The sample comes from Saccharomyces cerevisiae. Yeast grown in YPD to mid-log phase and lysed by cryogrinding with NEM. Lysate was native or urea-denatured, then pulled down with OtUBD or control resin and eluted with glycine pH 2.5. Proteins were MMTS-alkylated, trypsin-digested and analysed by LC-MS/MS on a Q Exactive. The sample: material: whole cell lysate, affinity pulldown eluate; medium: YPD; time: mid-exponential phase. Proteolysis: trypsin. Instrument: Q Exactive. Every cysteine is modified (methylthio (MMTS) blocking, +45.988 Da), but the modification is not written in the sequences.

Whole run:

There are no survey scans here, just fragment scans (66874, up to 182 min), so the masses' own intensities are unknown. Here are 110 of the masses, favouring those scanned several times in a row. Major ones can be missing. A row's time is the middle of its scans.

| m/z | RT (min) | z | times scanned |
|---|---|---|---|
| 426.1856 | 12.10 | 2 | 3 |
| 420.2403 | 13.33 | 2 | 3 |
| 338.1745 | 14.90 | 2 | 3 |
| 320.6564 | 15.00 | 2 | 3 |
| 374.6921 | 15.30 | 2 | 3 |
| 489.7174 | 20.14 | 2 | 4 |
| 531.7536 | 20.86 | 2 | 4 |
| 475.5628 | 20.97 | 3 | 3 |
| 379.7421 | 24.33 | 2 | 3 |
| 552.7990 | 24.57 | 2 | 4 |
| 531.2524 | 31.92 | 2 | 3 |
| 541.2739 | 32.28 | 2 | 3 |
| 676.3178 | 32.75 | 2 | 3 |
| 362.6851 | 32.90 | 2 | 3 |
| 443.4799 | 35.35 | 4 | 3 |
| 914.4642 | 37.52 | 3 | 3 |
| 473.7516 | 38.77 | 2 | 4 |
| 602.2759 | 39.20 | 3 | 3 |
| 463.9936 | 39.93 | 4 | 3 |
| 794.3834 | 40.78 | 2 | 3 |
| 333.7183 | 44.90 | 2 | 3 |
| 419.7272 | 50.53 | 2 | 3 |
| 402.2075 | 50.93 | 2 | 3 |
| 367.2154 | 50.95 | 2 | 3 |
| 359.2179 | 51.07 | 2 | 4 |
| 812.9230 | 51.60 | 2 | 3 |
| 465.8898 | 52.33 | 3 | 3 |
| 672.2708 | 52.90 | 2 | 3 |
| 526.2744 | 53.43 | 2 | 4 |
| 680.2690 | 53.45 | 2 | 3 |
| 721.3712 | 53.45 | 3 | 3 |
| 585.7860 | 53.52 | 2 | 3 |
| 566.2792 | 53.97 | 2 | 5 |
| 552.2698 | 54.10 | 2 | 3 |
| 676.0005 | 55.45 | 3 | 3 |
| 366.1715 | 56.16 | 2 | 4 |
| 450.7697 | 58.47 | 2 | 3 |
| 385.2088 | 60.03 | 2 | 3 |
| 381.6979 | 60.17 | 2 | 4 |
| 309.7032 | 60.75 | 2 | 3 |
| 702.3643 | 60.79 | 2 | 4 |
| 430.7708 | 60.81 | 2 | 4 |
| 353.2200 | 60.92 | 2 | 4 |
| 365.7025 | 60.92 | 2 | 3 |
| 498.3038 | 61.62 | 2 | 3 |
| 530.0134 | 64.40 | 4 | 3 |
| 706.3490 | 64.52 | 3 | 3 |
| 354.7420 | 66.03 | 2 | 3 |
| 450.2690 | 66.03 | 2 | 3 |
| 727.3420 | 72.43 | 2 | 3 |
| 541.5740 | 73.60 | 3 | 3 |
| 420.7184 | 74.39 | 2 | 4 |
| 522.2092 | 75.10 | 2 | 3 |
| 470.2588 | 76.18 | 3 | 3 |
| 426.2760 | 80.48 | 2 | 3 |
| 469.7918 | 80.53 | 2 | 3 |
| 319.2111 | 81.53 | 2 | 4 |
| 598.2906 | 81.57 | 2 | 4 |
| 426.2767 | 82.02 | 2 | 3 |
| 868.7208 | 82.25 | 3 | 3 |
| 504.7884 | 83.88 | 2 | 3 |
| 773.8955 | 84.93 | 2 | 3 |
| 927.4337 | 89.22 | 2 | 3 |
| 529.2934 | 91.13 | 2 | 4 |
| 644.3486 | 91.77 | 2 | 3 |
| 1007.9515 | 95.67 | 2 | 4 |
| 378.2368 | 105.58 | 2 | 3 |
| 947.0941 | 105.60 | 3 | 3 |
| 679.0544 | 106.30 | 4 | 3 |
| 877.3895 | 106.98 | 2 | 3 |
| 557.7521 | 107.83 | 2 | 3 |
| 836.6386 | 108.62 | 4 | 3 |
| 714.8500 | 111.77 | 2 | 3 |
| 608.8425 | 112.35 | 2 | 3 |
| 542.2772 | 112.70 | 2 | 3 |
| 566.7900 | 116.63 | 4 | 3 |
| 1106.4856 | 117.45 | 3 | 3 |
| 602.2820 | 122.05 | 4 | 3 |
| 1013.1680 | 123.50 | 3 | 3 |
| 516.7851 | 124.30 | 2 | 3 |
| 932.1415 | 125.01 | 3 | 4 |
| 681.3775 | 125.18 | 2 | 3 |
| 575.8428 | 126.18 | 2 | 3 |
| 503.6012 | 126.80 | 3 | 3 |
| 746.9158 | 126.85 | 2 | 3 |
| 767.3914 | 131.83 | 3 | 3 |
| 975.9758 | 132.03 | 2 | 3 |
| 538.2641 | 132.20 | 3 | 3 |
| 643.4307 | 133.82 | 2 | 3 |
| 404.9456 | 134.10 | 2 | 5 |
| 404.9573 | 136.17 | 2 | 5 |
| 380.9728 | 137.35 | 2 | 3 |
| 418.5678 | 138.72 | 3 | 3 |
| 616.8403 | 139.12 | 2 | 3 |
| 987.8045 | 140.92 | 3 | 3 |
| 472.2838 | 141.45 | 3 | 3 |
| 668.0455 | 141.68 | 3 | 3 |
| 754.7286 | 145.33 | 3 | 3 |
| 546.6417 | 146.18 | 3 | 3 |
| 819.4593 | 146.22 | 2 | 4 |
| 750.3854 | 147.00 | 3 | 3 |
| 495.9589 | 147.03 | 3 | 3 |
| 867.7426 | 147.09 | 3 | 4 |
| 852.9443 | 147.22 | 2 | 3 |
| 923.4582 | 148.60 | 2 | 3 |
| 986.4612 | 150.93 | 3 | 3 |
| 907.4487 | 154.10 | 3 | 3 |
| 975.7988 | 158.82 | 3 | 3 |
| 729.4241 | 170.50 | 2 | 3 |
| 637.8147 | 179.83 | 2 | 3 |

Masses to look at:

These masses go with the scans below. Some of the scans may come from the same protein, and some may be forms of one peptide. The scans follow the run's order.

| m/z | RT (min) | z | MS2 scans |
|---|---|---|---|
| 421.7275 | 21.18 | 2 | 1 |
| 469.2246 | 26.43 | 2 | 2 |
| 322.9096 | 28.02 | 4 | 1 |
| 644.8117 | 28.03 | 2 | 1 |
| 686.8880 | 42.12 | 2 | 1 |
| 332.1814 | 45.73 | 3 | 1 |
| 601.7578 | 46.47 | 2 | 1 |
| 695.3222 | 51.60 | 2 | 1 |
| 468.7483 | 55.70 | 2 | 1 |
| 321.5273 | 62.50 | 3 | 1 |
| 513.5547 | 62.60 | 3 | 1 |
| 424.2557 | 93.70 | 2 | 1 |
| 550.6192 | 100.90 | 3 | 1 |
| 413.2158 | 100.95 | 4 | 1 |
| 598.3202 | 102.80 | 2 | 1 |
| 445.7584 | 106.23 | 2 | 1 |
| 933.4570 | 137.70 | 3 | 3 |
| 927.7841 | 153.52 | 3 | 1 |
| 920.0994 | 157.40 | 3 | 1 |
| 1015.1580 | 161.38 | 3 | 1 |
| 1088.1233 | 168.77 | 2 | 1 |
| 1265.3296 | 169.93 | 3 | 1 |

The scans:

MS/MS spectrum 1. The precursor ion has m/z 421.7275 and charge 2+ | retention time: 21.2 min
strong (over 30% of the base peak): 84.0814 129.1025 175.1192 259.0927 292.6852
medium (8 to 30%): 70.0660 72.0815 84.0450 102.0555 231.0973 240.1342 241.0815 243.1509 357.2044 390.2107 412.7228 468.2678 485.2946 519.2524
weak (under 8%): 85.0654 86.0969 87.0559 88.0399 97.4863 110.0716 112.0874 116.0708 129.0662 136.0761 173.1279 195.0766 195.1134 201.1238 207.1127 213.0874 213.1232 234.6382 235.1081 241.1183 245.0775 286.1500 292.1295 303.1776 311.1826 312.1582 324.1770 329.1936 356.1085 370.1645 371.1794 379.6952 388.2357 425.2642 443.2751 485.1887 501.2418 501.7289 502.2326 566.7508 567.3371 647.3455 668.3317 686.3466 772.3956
Annotation: 175.1192: y1 | 485.2946: y4 | 243.1509: y4++ | 292.6852: y5++ | 357.2044: y6++ | 259.0927: b2 | 668.3317: b6 | 468.2678: y4-NH3 | 234.6382: y4-NH3++ | 567.3371: y5-NH3 | 241.0815: b2-H2O | 102.0555: a1 | 231.0973: a2 | 412.7228: precursor-H2O++ | 311.1826: PGR internal | 70.0660: immonium P | 72.0815: immonium V | 84.0450: immonium E-H2O | 112.0874: immonium R-NH3
Rank 1: EEVPGRR
Posterior probability: 99%

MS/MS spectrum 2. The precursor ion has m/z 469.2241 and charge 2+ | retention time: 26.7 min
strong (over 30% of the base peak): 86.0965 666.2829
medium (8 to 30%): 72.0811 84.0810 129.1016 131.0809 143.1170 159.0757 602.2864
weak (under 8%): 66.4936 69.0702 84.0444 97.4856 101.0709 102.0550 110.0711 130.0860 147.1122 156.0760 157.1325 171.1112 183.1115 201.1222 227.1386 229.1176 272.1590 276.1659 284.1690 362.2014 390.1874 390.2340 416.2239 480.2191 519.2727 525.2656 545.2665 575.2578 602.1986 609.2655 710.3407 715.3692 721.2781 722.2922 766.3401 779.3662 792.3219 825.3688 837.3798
Annotation: 276.1659: y2 | 480.2191: y4 | 609.2655: y5 | 666.2829: y6 | 779.3662: y7 | 390.1874: y7++ | 159.0757: b2 | 272.1590: b3 | 416.2239: y4-CH4SO | 545.2665: y5-CH4SO | 602.2864: y6-CH4SO | 715.3692: y7-CH4SO | 131.0809: a2 | 143.1170: IG-CO internal | 171.1112: IG internal | 84.0444: immonium E-H2O | 86.0965: immonium L/I | 102.0550: immonium E
Rank 1: SAIGEGM[Oxidation]TR
Posterior probability: 99%

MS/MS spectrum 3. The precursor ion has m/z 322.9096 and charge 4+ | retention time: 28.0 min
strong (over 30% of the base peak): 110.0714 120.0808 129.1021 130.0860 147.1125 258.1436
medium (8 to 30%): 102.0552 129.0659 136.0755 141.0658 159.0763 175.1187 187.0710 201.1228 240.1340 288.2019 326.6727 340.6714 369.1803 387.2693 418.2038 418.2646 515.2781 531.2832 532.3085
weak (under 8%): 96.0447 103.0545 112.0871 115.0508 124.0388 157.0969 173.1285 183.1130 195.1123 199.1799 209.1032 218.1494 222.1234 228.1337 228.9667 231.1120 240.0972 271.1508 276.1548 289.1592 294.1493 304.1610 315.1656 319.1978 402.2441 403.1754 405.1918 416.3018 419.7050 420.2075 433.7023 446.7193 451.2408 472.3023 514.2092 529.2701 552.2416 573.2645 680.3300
Annotation: 147.1125: y1 | 276.1548: y2 | 187.0710: b2 | 315.1656: b3 | 680.3300: b6 | 340.6714: b6++ | 369.1803: b7++ | 433.7023: b8++ | 129.1021: y1-H2O | 130.0860: y1-NH3 | 258.1436: y2-H2O | 159.0763: a2 | 102.0552: immonium E | 110.0714: immonium H | 120.0808: immonium F
Rank 1: GEKEVHGEFEK
Posterior probability: 99%

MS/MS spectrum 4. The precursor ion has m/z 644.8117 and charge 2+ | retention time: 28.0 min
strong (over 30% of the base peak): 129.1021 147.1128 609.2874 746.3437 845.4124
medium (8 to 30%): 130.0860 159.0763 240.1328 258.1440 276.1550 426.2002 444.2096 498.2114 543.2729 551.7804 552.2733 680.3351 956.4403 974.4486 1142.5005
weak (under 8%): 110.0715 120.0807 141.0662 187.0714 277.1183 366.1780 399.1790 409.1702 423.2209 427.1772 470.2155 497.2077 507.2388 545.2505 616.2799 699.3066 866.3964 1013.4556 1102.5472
The same neutral mass as scan 3, at another charge and at about the same time. Shared peaks include scan 3's b2, b6, y1 and y2.
Annotation: 147.1128: y1 | 276.1550: y2 | 423.2209: y3 | 552.2733: y4 | 609.2874: y5 | 746.3437: y6 | 845.4124: y7 | 974.4486: y8 | 1102.5472: y9 | 551.7804: y9++ | 187.0714: b2 | 444.2096: b4 | 543.2729: b5 | 680.3351: b6 | 866.3964: b8 | 1013.4556: b9 | 507.2388: b9++ | 1142.5005: b10 | 129.1021: y1-H2O | 130.0860: y1-NH3 | 258.1440: y2-H2O | 956.4403: y8-H2O | 426.2002: b4-H2O | 427.1772: b4-NH3 | 159.0763: a2 | 277.1183: EF internal | 366.1780: EVH internal | 110.0715: immonium H | 120.0807: immonium F
Rank 1: GEKEVHGEFEK
Posterior probability: 99%

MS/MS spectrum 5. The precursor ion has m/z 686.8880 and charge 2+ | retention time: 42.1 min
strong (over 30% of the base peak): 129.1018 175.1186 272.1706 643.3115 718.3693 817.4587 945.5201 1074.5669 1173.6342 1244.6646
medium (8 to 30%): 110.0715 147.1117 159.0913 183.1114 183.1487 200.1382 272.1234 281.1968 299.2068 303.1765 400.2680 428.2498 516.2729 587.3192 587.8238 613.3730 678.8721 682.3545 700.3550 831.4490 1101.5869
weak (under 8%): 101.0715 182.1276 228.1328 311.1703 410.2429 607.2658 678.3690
Annotation: 175.1186: y1 | 272.1706: y2 | 400.2680: y3 | 613.3730: y5 | 817.4587: y7 | 945.5201: y8 | 1074.5669: y9 | 1173.6342: y10 | 587.3192: y10++ | 1244.6646: y11 | 200.1382: b2 | 299.2068: b3 | 428.2498: b4 | 1101.5869: b10 | 182.1276: b2-H2O | 183.1114: b2-NH3 | 281.1968: b3-H2O | 410.2429: b4-H2O | 678.3690: precursor-NH3++ | 101.0715: immonium Q | 587.8238: y10++ isotope | 678.8721: precursor-NH3++ isotope
Rank 1: KAVEQGFNVKPR
Posterior probability: 99%

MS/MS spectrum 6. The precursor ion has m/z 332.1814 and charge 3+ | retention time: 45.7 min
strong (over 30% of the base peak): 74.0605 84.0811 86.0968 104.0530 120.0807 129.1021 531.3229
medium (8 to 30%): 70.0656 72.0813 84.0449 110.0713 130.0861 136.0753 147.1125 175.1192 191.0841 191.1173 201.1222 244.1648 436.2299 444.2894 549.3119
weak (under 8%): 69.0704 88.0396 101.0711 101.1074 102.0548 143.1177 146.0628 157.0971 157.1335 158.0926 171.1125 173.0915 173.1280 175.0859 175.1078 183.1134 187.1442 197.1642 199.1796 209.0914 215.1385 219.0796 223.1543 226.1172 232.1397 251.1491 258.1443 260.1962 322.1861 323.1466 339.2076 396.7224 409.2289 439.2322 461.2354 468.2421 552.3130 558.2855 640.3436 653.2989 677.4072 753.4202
Annotation: 175.1192: y1 | 322.1861: y2 | 436.2299: y3 | 549.3119: y4 | 677.4072: y5 | 339.2076: y5++ | 396.7224: y6++ | 158.0926: y1-NH3 | 74.0605: a1 | 175.1078: a2 | 84.0811: immonium K-NH3 | 86.0968: immonium L/I | 88.0396: immonium D | 101.1074: immonium K | 120.0807: immonium F
Rank 1: TTDKLNFR
Posterior probability: 99%

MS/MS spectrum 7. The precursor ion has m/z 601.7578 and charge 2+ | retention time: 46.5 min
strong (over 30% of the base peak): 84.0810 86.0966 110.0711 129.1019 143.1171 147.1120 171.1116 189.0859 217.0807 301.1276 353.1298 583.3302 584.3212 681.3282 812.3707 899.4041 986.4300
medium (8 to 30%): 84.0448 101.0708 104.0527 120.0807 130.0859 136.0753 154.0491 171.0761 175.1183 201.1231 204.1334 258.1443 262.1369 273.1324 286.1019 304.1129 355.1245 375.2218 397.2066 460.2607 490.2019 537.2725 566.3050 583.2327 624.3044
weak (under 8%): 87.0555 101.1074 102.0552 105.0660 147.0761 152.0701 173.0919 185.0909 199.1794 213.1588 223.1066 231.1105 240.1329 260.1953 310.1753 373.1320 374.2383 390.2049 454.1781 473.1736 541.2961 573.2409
Annotation: 175.1183: y1 | 390.2049: y3 | 537.2725: y4 | 624.3044: y5 | 681.3282: y6 | 812.3707: y7 | 899.4041: y8 | 986.4300: y9 | 217.0807: b2 | 304.1129: b3 | 286.1019: b3-H2O | 373.1320: b4-H2O | 189.0859: a2 | 84.0448: immonium E-H2O | 101.0708: immonium Q | 102.0552: immonium E | 104.0527: immonium M | 120.0807: immonium F
Rank 1: SESSMGSFSQR
Posterior probability: 99%

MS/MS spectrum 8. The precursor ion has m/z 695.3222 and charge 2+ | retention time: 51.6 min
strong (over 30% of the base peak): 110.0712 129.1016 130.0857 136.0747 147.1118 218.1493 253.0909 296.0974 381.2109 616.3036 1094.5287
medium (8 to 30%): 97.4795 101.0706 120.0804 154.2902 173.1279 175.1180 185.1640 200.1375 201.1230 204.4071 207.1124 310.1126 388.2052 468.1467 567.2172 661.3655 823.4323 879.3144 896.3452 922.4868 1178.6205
Annotation: 147.1118: y1 | 218.1493: y2 | 381.2109: y3 | 823.4323: y7 | 922.4868: y8 | 1094.5287: y10 | 616.3036: y11++ | 296.0974: b2 | 468.1467: b4 | 567.2172: b5 | 896.3452: b8 | 129.1016: y1-H2O | 130.0857: y1-NH3 | 200.1375: y2-H2O | 201.1230: y2-NH3 | 879.3144: b8-NH3 | 310.1126: HGD internal | 101.0706: immonium Q | 110.0712: immonium H | 136.0747: immonium Y
Rank 1: [Carbamyl]-DHGDVSNQLYAK
Posterior probability: 85%

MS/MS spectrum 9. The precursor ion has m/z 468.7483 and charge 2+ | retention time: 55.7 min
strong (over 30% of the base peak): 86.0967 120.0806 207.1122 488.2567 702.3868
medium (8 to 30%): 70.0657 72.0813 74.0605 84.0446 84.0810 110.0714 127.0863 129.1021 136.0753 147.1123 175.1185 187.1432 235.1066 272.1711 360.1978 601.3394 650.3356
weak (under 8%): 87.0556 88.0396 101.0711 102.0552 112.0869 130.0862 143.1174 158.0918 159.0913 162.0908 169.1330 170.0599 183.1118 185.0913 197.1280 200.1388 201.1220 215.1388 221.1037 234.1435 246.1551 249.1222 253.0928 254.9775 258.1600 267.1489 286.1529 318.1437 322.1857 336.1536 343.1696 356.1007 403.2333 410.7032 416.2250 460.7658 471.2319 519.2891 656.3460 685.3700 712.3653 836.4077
Annotation: 175.1185: y1 | 246.1551: y2 | 360.1978: y3 | 488.2567: y4 | 601.3394: y5 | 702.3868: y6 | 235.1066: b2 | 336.1536: b3 | 158.0918: y1-NH3 | 343.1696: y3-NH3 | 471.2319: y4-NH3 | 416.2250: y7-H2O++ | 318.1437: b3-H2O | 207.1122: a2 | 187.1432: TL-CO internal | 197.1280: TL-H2O internal | 215.1388: TL internal | 249.1222: FT internal | 74.0605: immonium T | 84.0446: immonium Q-NH3 | 86.0967: immonium L/I | 87.0556: immonium N | 101.0711: immonium Q | 112.0869: immonium R-NH3 | 120.0806: immonium F
Rank 1: SFTLQNAR
Posterior probability: 99%

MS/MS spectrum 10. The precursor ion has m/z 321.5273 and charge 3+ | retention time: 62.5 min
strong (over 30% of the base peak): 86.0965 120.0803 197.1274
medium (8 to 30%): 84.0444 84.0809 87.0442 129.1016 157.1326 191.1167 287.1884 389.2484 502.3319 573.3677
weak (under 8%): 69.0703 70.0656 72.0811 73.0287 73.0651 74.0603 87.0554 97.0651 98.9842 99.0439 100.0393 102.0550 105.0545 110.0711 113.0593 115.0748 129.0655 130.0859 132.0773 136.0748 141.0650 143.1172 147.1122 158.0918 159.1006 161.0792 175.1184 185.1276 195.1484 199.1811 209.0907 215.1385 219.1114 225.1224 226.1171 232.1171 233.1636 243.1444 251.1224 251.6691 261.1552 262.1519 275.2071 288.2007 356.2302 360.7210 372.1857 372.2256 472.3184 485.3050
Annotation: 147.1122: y1 | 74.0603: y1++ | 275.2071: y2 | 389.2484: y3 | 502.3319: y4 | 251.6691: y4++ | 573.3677: y5 | 287.1884: y5++ | 360.7210: y6++ | 129.1016: y1-H2O | 130.0859: y1-NH3 | 372.2256: y3-NH3 | 485.3050: y4-NH3 | 225.1224: b2-H2O | 372.1857: b3-H2O | 102.0550: a1 | 215.1385: a2 | 157.1326: AI-CO internal | 185.1276: AI internal | 191.1167: FA-CO internal | 219.1114: FA internal | 243.1444: NK internal | 356.2302: INK internal | 84.0444: immonium E-H2O | 84.0809: immonium K-NH3 | 86.0965: immonium L/I | 87.0554: immonium N | 120.0803: immonium F
Rank 1: ELFAINKK
Posterior probability: 99%

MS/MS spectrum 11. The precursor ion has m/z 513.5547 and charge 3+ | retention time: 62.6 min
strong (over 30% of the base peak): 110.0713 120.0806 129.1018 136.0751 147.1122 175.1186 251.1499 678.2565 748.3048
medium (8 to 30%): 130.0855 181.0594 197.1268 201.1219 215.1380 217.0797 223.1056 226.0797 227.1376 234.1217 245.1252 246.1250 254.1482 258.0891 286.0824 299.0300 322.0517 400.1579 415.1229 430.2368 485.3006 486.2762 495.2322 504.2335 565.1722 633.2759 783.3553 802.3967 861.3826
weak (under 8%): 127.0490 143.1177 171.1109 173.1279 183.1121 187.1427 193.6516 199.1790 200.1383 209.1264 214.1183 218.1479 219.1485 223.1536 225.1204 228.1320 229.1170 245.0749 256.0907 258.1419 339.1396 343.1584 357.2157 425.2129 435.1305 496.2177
Annotation: 147.1122: y1 | 504.2335: y4 | 633.2759: y5 | 748.3048: y6 | 861.3826: y7 | 565.1722: b5 | 678.2565: b6 | 129.1018: y1-H2O | 130.0855: y1-NH3 | 258.1419: y2-H2O | 322.0517: DGC internal | 435.1305: DGCI internal
Rank 1: DKDGCIIDENNEK
Posterior probability: 99%

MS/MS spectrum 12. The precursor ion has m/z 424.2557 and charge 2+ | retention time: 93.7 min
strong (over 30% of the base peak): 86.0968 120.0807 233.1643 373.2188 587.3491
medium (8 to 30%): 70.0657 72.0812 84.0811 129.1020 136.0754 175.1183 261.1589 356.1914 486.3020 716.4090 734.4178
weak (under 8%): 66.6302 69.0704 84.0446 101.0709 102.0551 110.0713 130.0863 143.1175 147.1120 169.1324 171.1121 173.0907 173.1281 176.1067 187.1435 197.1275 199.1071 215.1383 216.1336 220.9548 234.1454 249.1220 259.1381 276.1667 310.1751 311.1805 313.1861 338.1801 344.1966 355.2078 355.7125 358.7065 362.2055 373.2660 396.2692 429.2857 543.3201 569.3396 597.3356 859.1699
Annotation: 175.1183: y1 | 276.1667: y2 | 373.2188: y3 | 486.3020: y4 | 587.3491: y5 | 734.4178: y6 | 261.1589: b2 | 362.2055: b3 | 259.1381: y2-NH3 | 355.2078: y3-H2O | 356.1914: y3-NH3 | 569.3396: y5-H2O | 716.4090: y6-H2O | 358.7065: y6-H2O++ | 344.1966: b3-H2O | 233.1643: a2 | 171.1121: PT-CO internal | 187.1435: TL-CO internal | 197.1275: TL-H2O internal | 199.1071: PT internal | 215.1383: TL internal | 249.1220: FT internal | 70.0657: immonium P | 86.0968: immonium L/I | 120.0807: immonium F
Rank 1: LFTLPTR
Posterior probability: 99%

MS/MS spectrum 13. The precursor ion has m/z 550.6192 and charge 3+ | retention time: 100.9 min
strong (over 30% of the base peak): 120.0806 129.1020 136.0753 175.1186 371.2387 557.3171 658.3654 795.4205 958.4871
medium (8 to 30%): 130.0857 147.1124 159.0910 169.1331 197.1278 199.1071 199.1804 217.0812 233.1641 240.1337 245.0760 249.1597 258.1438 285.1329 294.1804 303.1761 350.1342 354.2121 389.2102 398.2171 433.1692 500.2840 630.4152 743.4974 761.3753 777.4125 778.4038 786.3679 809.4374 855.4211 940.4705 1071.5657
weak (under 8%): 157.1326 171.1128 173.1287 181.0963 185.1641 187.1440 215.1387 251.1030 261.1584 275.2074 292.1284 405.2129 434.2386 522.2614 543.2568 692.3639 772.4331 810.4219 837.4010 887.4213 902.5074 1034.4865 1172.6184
Annotation: 175.1186: y1 | 371.2387: y3 | 557.3171: y4 | 658.3654: y5 | 795.4205: y6 | 398.2171: y6++ | 958.4871: y7 | 1071.5657: y8 | 1172.6184: y9 | 761.3753: y12++ | 692.3639: b6 | 855.4211: b7 | 354.2121: y3-NH3 | 777.4125: y6-H2O | 778.4038: y6-NH3 | 389.2102: y6-H2O++ | 940.4705: y7-H2O | 199.1071: b2-NH3 | 169.1331: PV-CO internal | 187.1440: TL-CO internal | 197.1278: PV internal | 215.1387: TL internal | 350.1342: SDF internal | 120.0806: immonium F | 136.0753: immonium Y | 159.0910: immonium W
Rank 1: KSDFTLYHTWPVR
Posterior probability: 99%

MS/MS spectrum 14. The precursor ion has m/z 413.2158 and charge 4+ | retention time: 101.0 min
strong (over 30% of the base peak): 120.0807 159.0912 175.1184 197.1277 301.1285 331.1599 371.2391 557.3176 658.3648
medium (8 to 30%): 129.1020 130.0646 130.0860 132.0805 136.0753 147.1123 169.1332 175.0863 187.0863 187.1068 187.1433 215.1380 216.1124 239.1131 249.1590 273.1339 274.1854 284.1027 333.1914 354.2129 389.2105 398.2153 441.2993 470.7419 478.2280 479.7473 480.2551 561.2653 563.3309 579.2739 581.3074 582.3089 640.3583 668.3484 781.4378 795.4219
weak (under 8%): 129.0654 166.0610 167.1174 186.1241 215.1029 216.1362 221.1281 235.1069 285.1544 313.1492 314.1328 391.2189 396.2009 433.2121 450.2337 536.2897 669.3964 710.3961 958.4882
The same neutral mass as scan 13, in a different charge state and at about the same time. Recurring here: scan 13's y1, y3, y4, y5, y6, y6++ and y7.
Annotation: 175.1184: y1 | 274.1854: y2 | 371.2391: y3 | 186.1241: y3++ | 557.3176: y4 | 658.3648: y5 | 795.4219: y6 | 398.2153: y6++ | 958.4882: y7 | 479.7473: y7++ | 536.2897: y8++ | 216.1362: b2 | 331.1599: b3 | 478.2280: b4 | 579.2739: b5 | 354.2129: y3-NH3 | 640.3583: y5-H2O | 389.2105: y6-H2O++ | 470.7419: y7-H2O++ | 313.1492: b3-H2O | 314.1328: b3-NH3 | 561.2653: b5-H2O | 450.2337: a4 | 169.1332: PV-CO internal | 187.1433: TL-CO internal | 197.1277: PV internal | 215.1380: TL internal | 239.1131: HT internal | 273.1339: YH-CO internal | 301.1285: YH internal | 120.0807: immonium F | 136.0753: immonium Y | 159.0912: immonium W
Rank 1: KSDFTLYHTWPVR
Posterior probability: 99%

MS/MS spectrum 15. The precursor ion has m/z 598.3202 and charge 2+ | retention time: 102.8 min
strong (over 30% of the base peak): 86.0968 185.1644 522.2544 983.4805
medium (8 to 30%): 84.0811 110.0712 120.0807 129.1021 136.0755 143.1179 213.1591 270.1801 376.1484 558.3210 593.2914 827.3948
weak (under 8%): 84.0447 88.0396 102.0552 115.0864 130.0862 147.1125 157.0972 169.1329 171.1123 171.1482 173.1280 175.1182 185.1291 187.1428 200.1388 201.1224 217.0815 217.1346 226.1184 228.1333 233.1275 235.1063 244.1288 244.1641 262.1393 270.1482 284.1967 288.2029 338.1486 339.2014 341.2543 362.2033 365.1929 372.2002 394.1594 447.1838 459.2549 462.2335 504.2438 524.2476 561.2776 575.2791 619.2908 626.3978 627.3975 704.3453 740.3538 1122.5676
Annotation: 147.1125: y1 | 262.1393: y2 | 522.2544: y4 | 593.2914: y5 | 740.3538: y6 | 827.3948: y7 | 983.4805: y9 | 213.1591: b2 | 270.1801: b3 | 129.1021: y1-H2O | 130.0862: y1-NH3 | 244.1288: y2-H2O | 504.2438: y4-H2O | 575.2791: y5-H2O | 185.1644: a2 | 143.1179: IG-CO internal | 157.0972: GV internal | 171.1123: IG internal | 235.1063: SF internal | 376.1484: PYD internal | 447.1838: APYD internal | 84.0811: immonium K-NH3 | 86.0968: immonium L/I | 88.0396: immonium D | 120.0807: immonium F | 136.0755: immonium Y
Rank 1: VIGVSFAPYDK
Posterior probability: 99%

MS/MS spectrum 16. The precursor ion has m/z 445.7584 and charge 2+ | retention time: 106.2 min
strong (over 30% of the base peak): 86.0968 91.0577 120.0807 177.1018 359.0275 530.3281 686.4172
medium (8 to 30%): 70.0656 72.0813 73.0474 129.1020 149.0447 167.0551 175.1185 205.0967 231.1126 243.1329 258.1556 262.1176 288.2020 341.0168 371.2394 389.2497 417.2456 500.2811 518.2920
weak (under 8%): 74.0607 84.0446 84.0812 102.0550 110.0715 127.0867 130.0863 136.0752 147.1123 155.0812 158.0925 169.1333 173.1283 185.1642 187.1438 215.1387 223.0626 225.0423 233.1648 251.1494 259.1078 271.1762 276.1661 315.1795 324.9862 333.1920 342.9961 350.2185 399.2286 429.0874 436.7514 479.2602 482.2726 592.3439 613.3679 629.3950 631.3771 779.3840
Annotation: 175.1185: y1 | 288.2020: y2 | 417.2456: y3 | 530.3281: y4 | 629.3950: y5 | 686.4172: y6 | 205.0967: b2 | 262.1176: b3 | 158.0925: y1-NH3 | 271.1762: y2-NH3 | 177.1018: a2 | 436.7514: precursor-H2O++ | 215.1387: IE-CO internal | 243.1329: IE internal | 72.0813: immonium V | 84.0446: immonium E-H2O | 86.0968: immonium L/I | 102.0550: immonium E | 120.0807: immonium F
Rank 1: GFGVIELR
Posterior probability: 99%

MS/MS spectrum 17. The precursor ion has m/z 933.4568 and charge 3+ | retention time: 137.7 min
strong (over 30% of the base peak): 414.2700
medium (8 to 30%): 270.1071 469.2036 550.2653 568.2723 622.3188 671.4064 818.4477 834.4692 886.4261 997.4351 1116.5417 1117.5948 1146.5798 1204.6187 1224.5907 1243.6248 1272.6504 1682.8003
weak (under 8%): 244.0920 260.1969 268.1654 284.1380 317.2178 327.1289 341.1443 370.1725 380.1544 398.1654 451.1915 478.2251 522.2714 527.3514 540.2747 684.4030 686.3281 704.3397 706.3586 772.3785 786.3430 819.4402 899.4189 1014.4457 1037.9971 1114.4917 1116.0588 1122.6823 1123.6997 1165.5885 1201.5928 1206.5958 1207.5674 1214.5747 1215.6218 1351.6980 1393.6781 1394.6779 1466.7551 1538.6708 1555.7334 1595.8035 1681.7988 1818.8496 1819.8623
Annotation: 684.4030: y6 | 1146.5798: y10 | 1243.6248: y11 | 622.3188: y11++ | 244.0920: b2 | 786.3430: b6 | 899.4189: b7 | 1014.4457: b8 | 1224.5907: b10 | 1555.7334: b13 | 997.4351: b8-NH3 | 1206.5958: b10-H2O | 1207.5674: b10-NH3 | 1818.8496: b16-H2O | 1819.8623: b16-NH3
Rank 1: QDLYEHIDPLPAYPPSYDLVNPNK
Posterior probability: 90%

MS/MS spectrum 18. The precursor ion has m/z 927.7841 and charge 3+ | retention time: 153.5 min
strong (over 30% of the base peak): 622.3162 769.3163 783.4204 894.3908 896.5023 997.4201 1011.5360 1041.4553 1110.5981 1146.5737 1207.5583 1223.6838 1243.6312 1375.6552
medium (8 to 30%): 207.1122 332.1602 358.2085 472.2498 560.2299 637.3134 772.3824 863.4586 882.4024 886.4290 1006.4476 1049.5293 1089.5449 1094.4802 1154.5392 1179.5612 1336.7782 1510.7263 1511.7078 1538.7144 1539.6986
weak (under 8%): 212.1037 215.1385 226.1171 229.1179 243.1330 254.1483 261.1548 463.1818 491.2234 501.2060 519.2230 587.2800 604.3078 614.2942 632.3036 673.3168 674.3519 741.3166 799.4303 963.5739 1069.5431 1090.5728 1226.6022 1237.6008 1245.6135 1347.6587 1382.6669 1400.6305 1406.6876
Relative to scan 17, the neutral mass is about 17.02 Da lighter. The peaks in common include that scan's y10, y11 and y11++. Shifted by that mass: that scan's b6 to 769.3163, b7 to 882.4024, b8 to 997.4201, b10 to 1207.5583, b13 to 1538.7144.
Annotation: 261.1548: y2 | 358.2085: y3 | 472.2498: y4 | 799.4303: y7 | 1049.5293: y9 | 1146.5737: y10 | 1243.6312: y11 | 622.3162: y11++ | 1406.6876: y12 | 769.3163: b6 | 882.4024: b7 | 997.4201: b8 | 1094.4802: b9 | 1207.5583: b10 | 1375.6552: b12 | 1538.7144: b13 | 1226.6022: y11-NH3 | 741.3166: a6 | 1179.5612: a10 | 1347.6587: a12 | 1510.7263: a13 | 212.1037: NP internal | 229.1179: DL internal | 332.1602: PAY internal | 463.1818: PSYD internal | 673.3168: PPSYDL internal
Rank 1: [Gln->pyro-Glu]-QDLYEHIDPLPAYPPSYDLVNPNK
Posterior probability: 98%

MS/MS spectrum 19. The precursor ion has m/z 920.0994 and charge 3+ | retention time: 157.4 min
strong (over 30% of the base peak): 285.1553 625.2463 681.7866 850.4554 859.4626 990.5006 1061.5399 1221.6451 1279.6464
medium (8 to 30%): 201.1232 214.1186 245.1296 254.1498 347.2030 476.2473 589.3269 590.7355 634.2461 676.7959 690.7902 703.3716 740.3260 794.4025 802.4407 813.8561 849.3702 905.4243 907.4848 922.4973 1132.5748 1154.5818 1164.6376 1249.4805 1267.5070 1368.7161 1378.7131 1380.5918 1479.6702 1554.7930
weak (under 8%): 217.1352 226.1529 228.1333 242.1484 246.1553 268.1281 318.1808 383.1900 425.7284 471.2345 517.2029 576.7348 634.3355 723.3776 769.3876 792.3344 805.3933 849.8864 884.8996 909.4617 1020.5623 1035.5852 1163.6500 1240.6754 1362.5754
Annotation: 246.1553: y2 | 347.2030: y3 | 476.2473: y4 | 589.3269: y5 | 703.3716: y6 | 802.4407: y7 | 859.4626: y8 | 990.5006: y9 | 1061.5399: y10 | 1132.5748: y11 | 1279.6464: y12 | 1378.7131: y13 | 517.2029: b9++ | 590.7355: b10++ | 1267.5070: b11 | 634.2461: b11++ | 1380.5918: b12 | 690.7902: b12++ | 740.3260: b13++ | 813.8561: b14++ | 849.3702: b15++ | 884.8996: b16++ | 1249.4805: b11-H2O | 625.2463: b11-H2O++ | 1362.5754: b12-H2O | 681.7866: b12-H2O++ | 201.1232: SI internal | 214.1186: VN internal | 228.1333: NL internal | 318.1808: VFA internal
Rank 1: DVHDGHEENFSIVFAAMGVNLETAR
Posterior probability: 99%

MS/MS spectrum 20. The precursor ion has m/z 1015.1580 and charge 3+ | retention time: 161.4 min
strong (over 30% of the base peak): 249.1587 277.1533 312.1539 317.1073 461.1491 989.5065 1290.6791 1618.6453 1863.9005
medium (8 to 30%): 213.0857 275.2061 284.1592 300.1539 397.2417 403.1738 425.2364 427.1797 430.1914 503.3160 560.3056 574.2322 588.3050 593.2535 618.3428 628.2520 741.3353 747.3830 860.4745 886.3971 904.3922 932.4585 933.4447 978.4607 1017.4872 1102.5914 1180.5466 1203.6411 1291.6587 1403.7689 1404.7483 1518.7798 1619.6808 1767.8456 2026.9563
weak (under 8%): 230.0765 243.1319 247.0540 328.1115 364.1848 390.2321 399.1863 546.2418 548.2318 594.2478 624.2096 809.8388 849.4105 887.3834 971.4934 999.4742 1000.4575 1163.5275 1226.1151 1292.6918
Annotation: 275.2061: y2 | 390.2321: y3 | 503.3160: y4 | 618.3428: y5 | 747.3830: y6 | 860.4745: y7 | 989.5065: y8 | 1102.5914: y9 | 1203.6411: y10 | 1290.6791: y11 | 1403.7689: y12 | 1518.7798: y13 | 1863.9005: y16 | 932.4585: y16++ | 2026.9563: y17 | 277.1533: b2 | 364.1848: b3 | 593.2535: b5 | 904.3922: b8 | 1017.4872: b9 | 1180.5466: b10 | 971.4934: y8-H2O | 886.3971: b8-H2O | 887.3834: b8-NH3 | 999.4742: b9-H2O | 1000.4575: b9-NH3 | 1163.5275: b10-NH3 | 249.1587: a2 | 213.0857: DP internal | 230.0765: ND internal | 243.1319: IE internal | 247.0540: PC internal | 312.1539: PDV internal | 317.1073: SND internal | 328.1115: DPD internal | 425.2364: PDVI internal | 427.1797: DPDV internal | 430.1914: LSND internal | 461.1491: PCVD internal | 574.2322: PCVDL internal
Rank 1: YLSNDPDVIYPCVDLSTIEIEDIDKK
Posterior probability: 99%

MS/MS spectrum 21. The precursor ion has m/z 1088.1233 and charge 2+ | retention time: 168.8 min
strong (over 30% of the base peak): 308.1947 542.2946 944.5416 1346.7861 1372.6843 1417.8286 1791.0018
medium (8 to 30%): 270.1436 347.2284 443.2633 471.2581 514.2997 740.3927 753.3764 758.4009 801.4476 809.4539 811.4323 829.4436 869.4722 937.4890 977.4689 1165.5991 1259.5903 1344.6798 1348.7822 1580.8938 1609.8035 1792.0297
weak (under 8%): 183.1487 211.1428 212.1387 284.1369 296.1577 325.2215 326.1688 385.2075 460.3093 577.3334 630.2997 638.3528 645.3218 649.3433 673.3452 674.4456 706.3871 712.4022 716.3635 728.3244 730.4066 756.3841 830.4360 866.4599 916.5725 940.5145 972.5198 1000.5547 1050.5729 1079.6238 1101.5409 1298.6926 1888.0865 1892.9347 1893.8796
Annotation: 347.2284: y3 | 460.3093: y4 | 674.4456: y6 | 916.5725: y8 | 1079.6238: y9 | 1346.7861: y12 | 1417.8286: y13 | 1580.8938: y14 | 1791.0018: y16 | 1888.0865: y17 | 944.5416: y17++ | 385.2075: b4 | 758.4009: b7 | 829.4436: b8 | 270.1436: b3-H2O | 577.3334: b6-H2O | 740.3927: b7-H2O | 811.4323: b8-H2O | 730.4066: a7 | 801.4476: a8 | 183.1487: LP-CO internal | 211.1428: LP internal | 308.1947: LPP internal | 471.2581: PPLY internal | 542.2946: PPLYA internal
Rank 1: SSLPPLYAPAVYELTLISLK
Posterior probability: 99%

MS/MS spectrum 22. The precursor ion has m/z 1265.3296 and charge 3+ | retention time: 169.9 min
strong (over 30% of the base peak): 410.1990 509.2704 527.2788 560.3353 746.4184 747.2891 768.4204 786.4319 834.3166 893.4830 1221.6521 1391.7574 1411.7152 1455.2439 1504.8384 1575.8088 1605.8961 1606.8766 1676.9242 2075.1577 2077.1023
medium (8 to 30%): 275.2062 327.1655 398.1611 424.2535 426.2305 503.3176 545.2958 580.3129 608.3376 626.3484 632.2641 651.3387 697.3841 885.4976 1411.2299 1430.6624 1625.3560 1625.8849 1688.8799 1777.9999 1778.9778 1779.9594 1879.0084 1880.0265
Annotation: 275.2062: y2 | 503.3176: y4 | 560.3353: y5 | 746.4184: y6 | 893.4830: y7 | 1221.6521: y10 | 1391.7574: y12 | 1504.8384: y13 | 1605.8961: y14 | 1676.9242: y15 | 1777.9999: y16 | 1879.0084: y17 | 2075.1577: y19 | 1411.2299: y27++ | 545.2958: b6 | 786.4319: b9 | 885.4976: b10 | 327.1655: b4-H2O | 527.2788: b6-H2O | 626.3484: b7-H2O | 697.3841: b8-H2O | 768.4204: b9-H2O | 1880.0265: y17 isotope
Rank 1: TGSVSIVAAVSPAGGDFSDPVTTATLGITQVFWGLDKK isolated at M+1
Posterior probability: 90%

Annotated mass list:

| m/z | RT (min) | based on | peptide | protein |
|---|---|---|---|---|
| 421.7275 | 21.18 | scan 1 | EEVPGRR | VMA2 |
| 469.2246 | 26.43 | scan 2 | SAIGEGM[Oxidation]TR | VMA2 |
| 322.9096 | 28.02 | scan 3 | GEKEVHGEFEK | VMA1 |
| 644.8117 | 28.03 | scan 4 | GEKEVHGEFEK | VMA1 |
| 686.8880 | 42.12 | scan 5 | KAVEQGFNVKPR | VMA2 |
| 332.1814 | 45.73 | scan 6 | TTDKLNFR | TRL1 |
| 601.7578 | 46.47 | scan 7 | SESSMGSFSQR | YHR131C |
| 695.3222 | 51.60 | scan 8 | [Carbamyl]-DHGDVSNQLYAK | VMA2 |
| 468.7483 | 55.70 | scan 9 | SFTLQNAR | YHR131C |
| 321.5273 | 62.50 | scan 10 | ELFAINKK | VMA2 |
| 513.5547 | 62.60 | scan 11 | DKDGCIIDENNEK | TRL1 |
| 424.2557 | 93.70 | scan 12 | LFTLPTR | YHR131C |
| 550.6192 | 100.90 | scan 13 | KSDFTLYHTWPVR | VMA1 |
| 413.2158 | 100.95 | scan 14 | KSDFTLYHTWPVR | VMA1 |
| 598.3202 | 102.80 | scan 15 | VIGVSFAPYDK | TRL1 |
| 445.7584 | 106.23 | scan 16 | GFGVIELR | TRL1 |
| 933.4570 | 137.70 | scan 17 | QDLYEHIDPLPAYPPSYDLVNPNK | YHR131C |
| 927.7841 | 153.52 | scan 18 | [Gln->pyro-Glu]-QDLYEHIDPLPAYPPSYDLVNPNK | YHR131C |
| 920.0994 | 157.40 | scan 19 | DVHDGHEENFSIVFAAMGVNLETAR | VMA2 |
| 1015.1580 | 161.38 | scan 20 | YLSNDPDVIYPCVDLSTIEIEDIDKK | ALG2 |
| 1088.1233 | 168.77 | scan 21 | SSLPPLYAPAVYELTLISLK | YHR131C |
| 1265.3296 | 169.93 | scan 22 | TGSVSIVAAVSPAGGDFSDPVTTATLGITQVFWGLDKK isolated at M+1 | VMA1 |

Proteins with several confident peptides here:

- Scans 1, 2, 5, 8, 10 and 19: 6 peptides of V-type proton ATPase subunit B (VMA2, P16140). These scans cover residues 7-25, 199-223, 296-302, 385-393 and 395-406 of its 517 residues.
- Scans 3, 4, 13, 14 and 22: 3 peptides of V-type proton ATPase catalytic subunit A (VMA1, P17255). These scans cover residues 207-219, 862-899 and 1047-1057 of its 1071 residues.
- Scans 6, 11, 15 and 16: 4 peptides of tRNA ligase (TRL1, P09880). These scans cover residues 345-352, 486-496, 726-733 and 753-765 of its 827 residues.
- Scans 7, 9, 12, 17, 18 and 21: 5 peptides of PH domain-containing protein YHR131C (YHR131C, P38835). These scans cover residues 81-104, 120-139, 213-219, 252-259 and 340-350 of its 850 residues.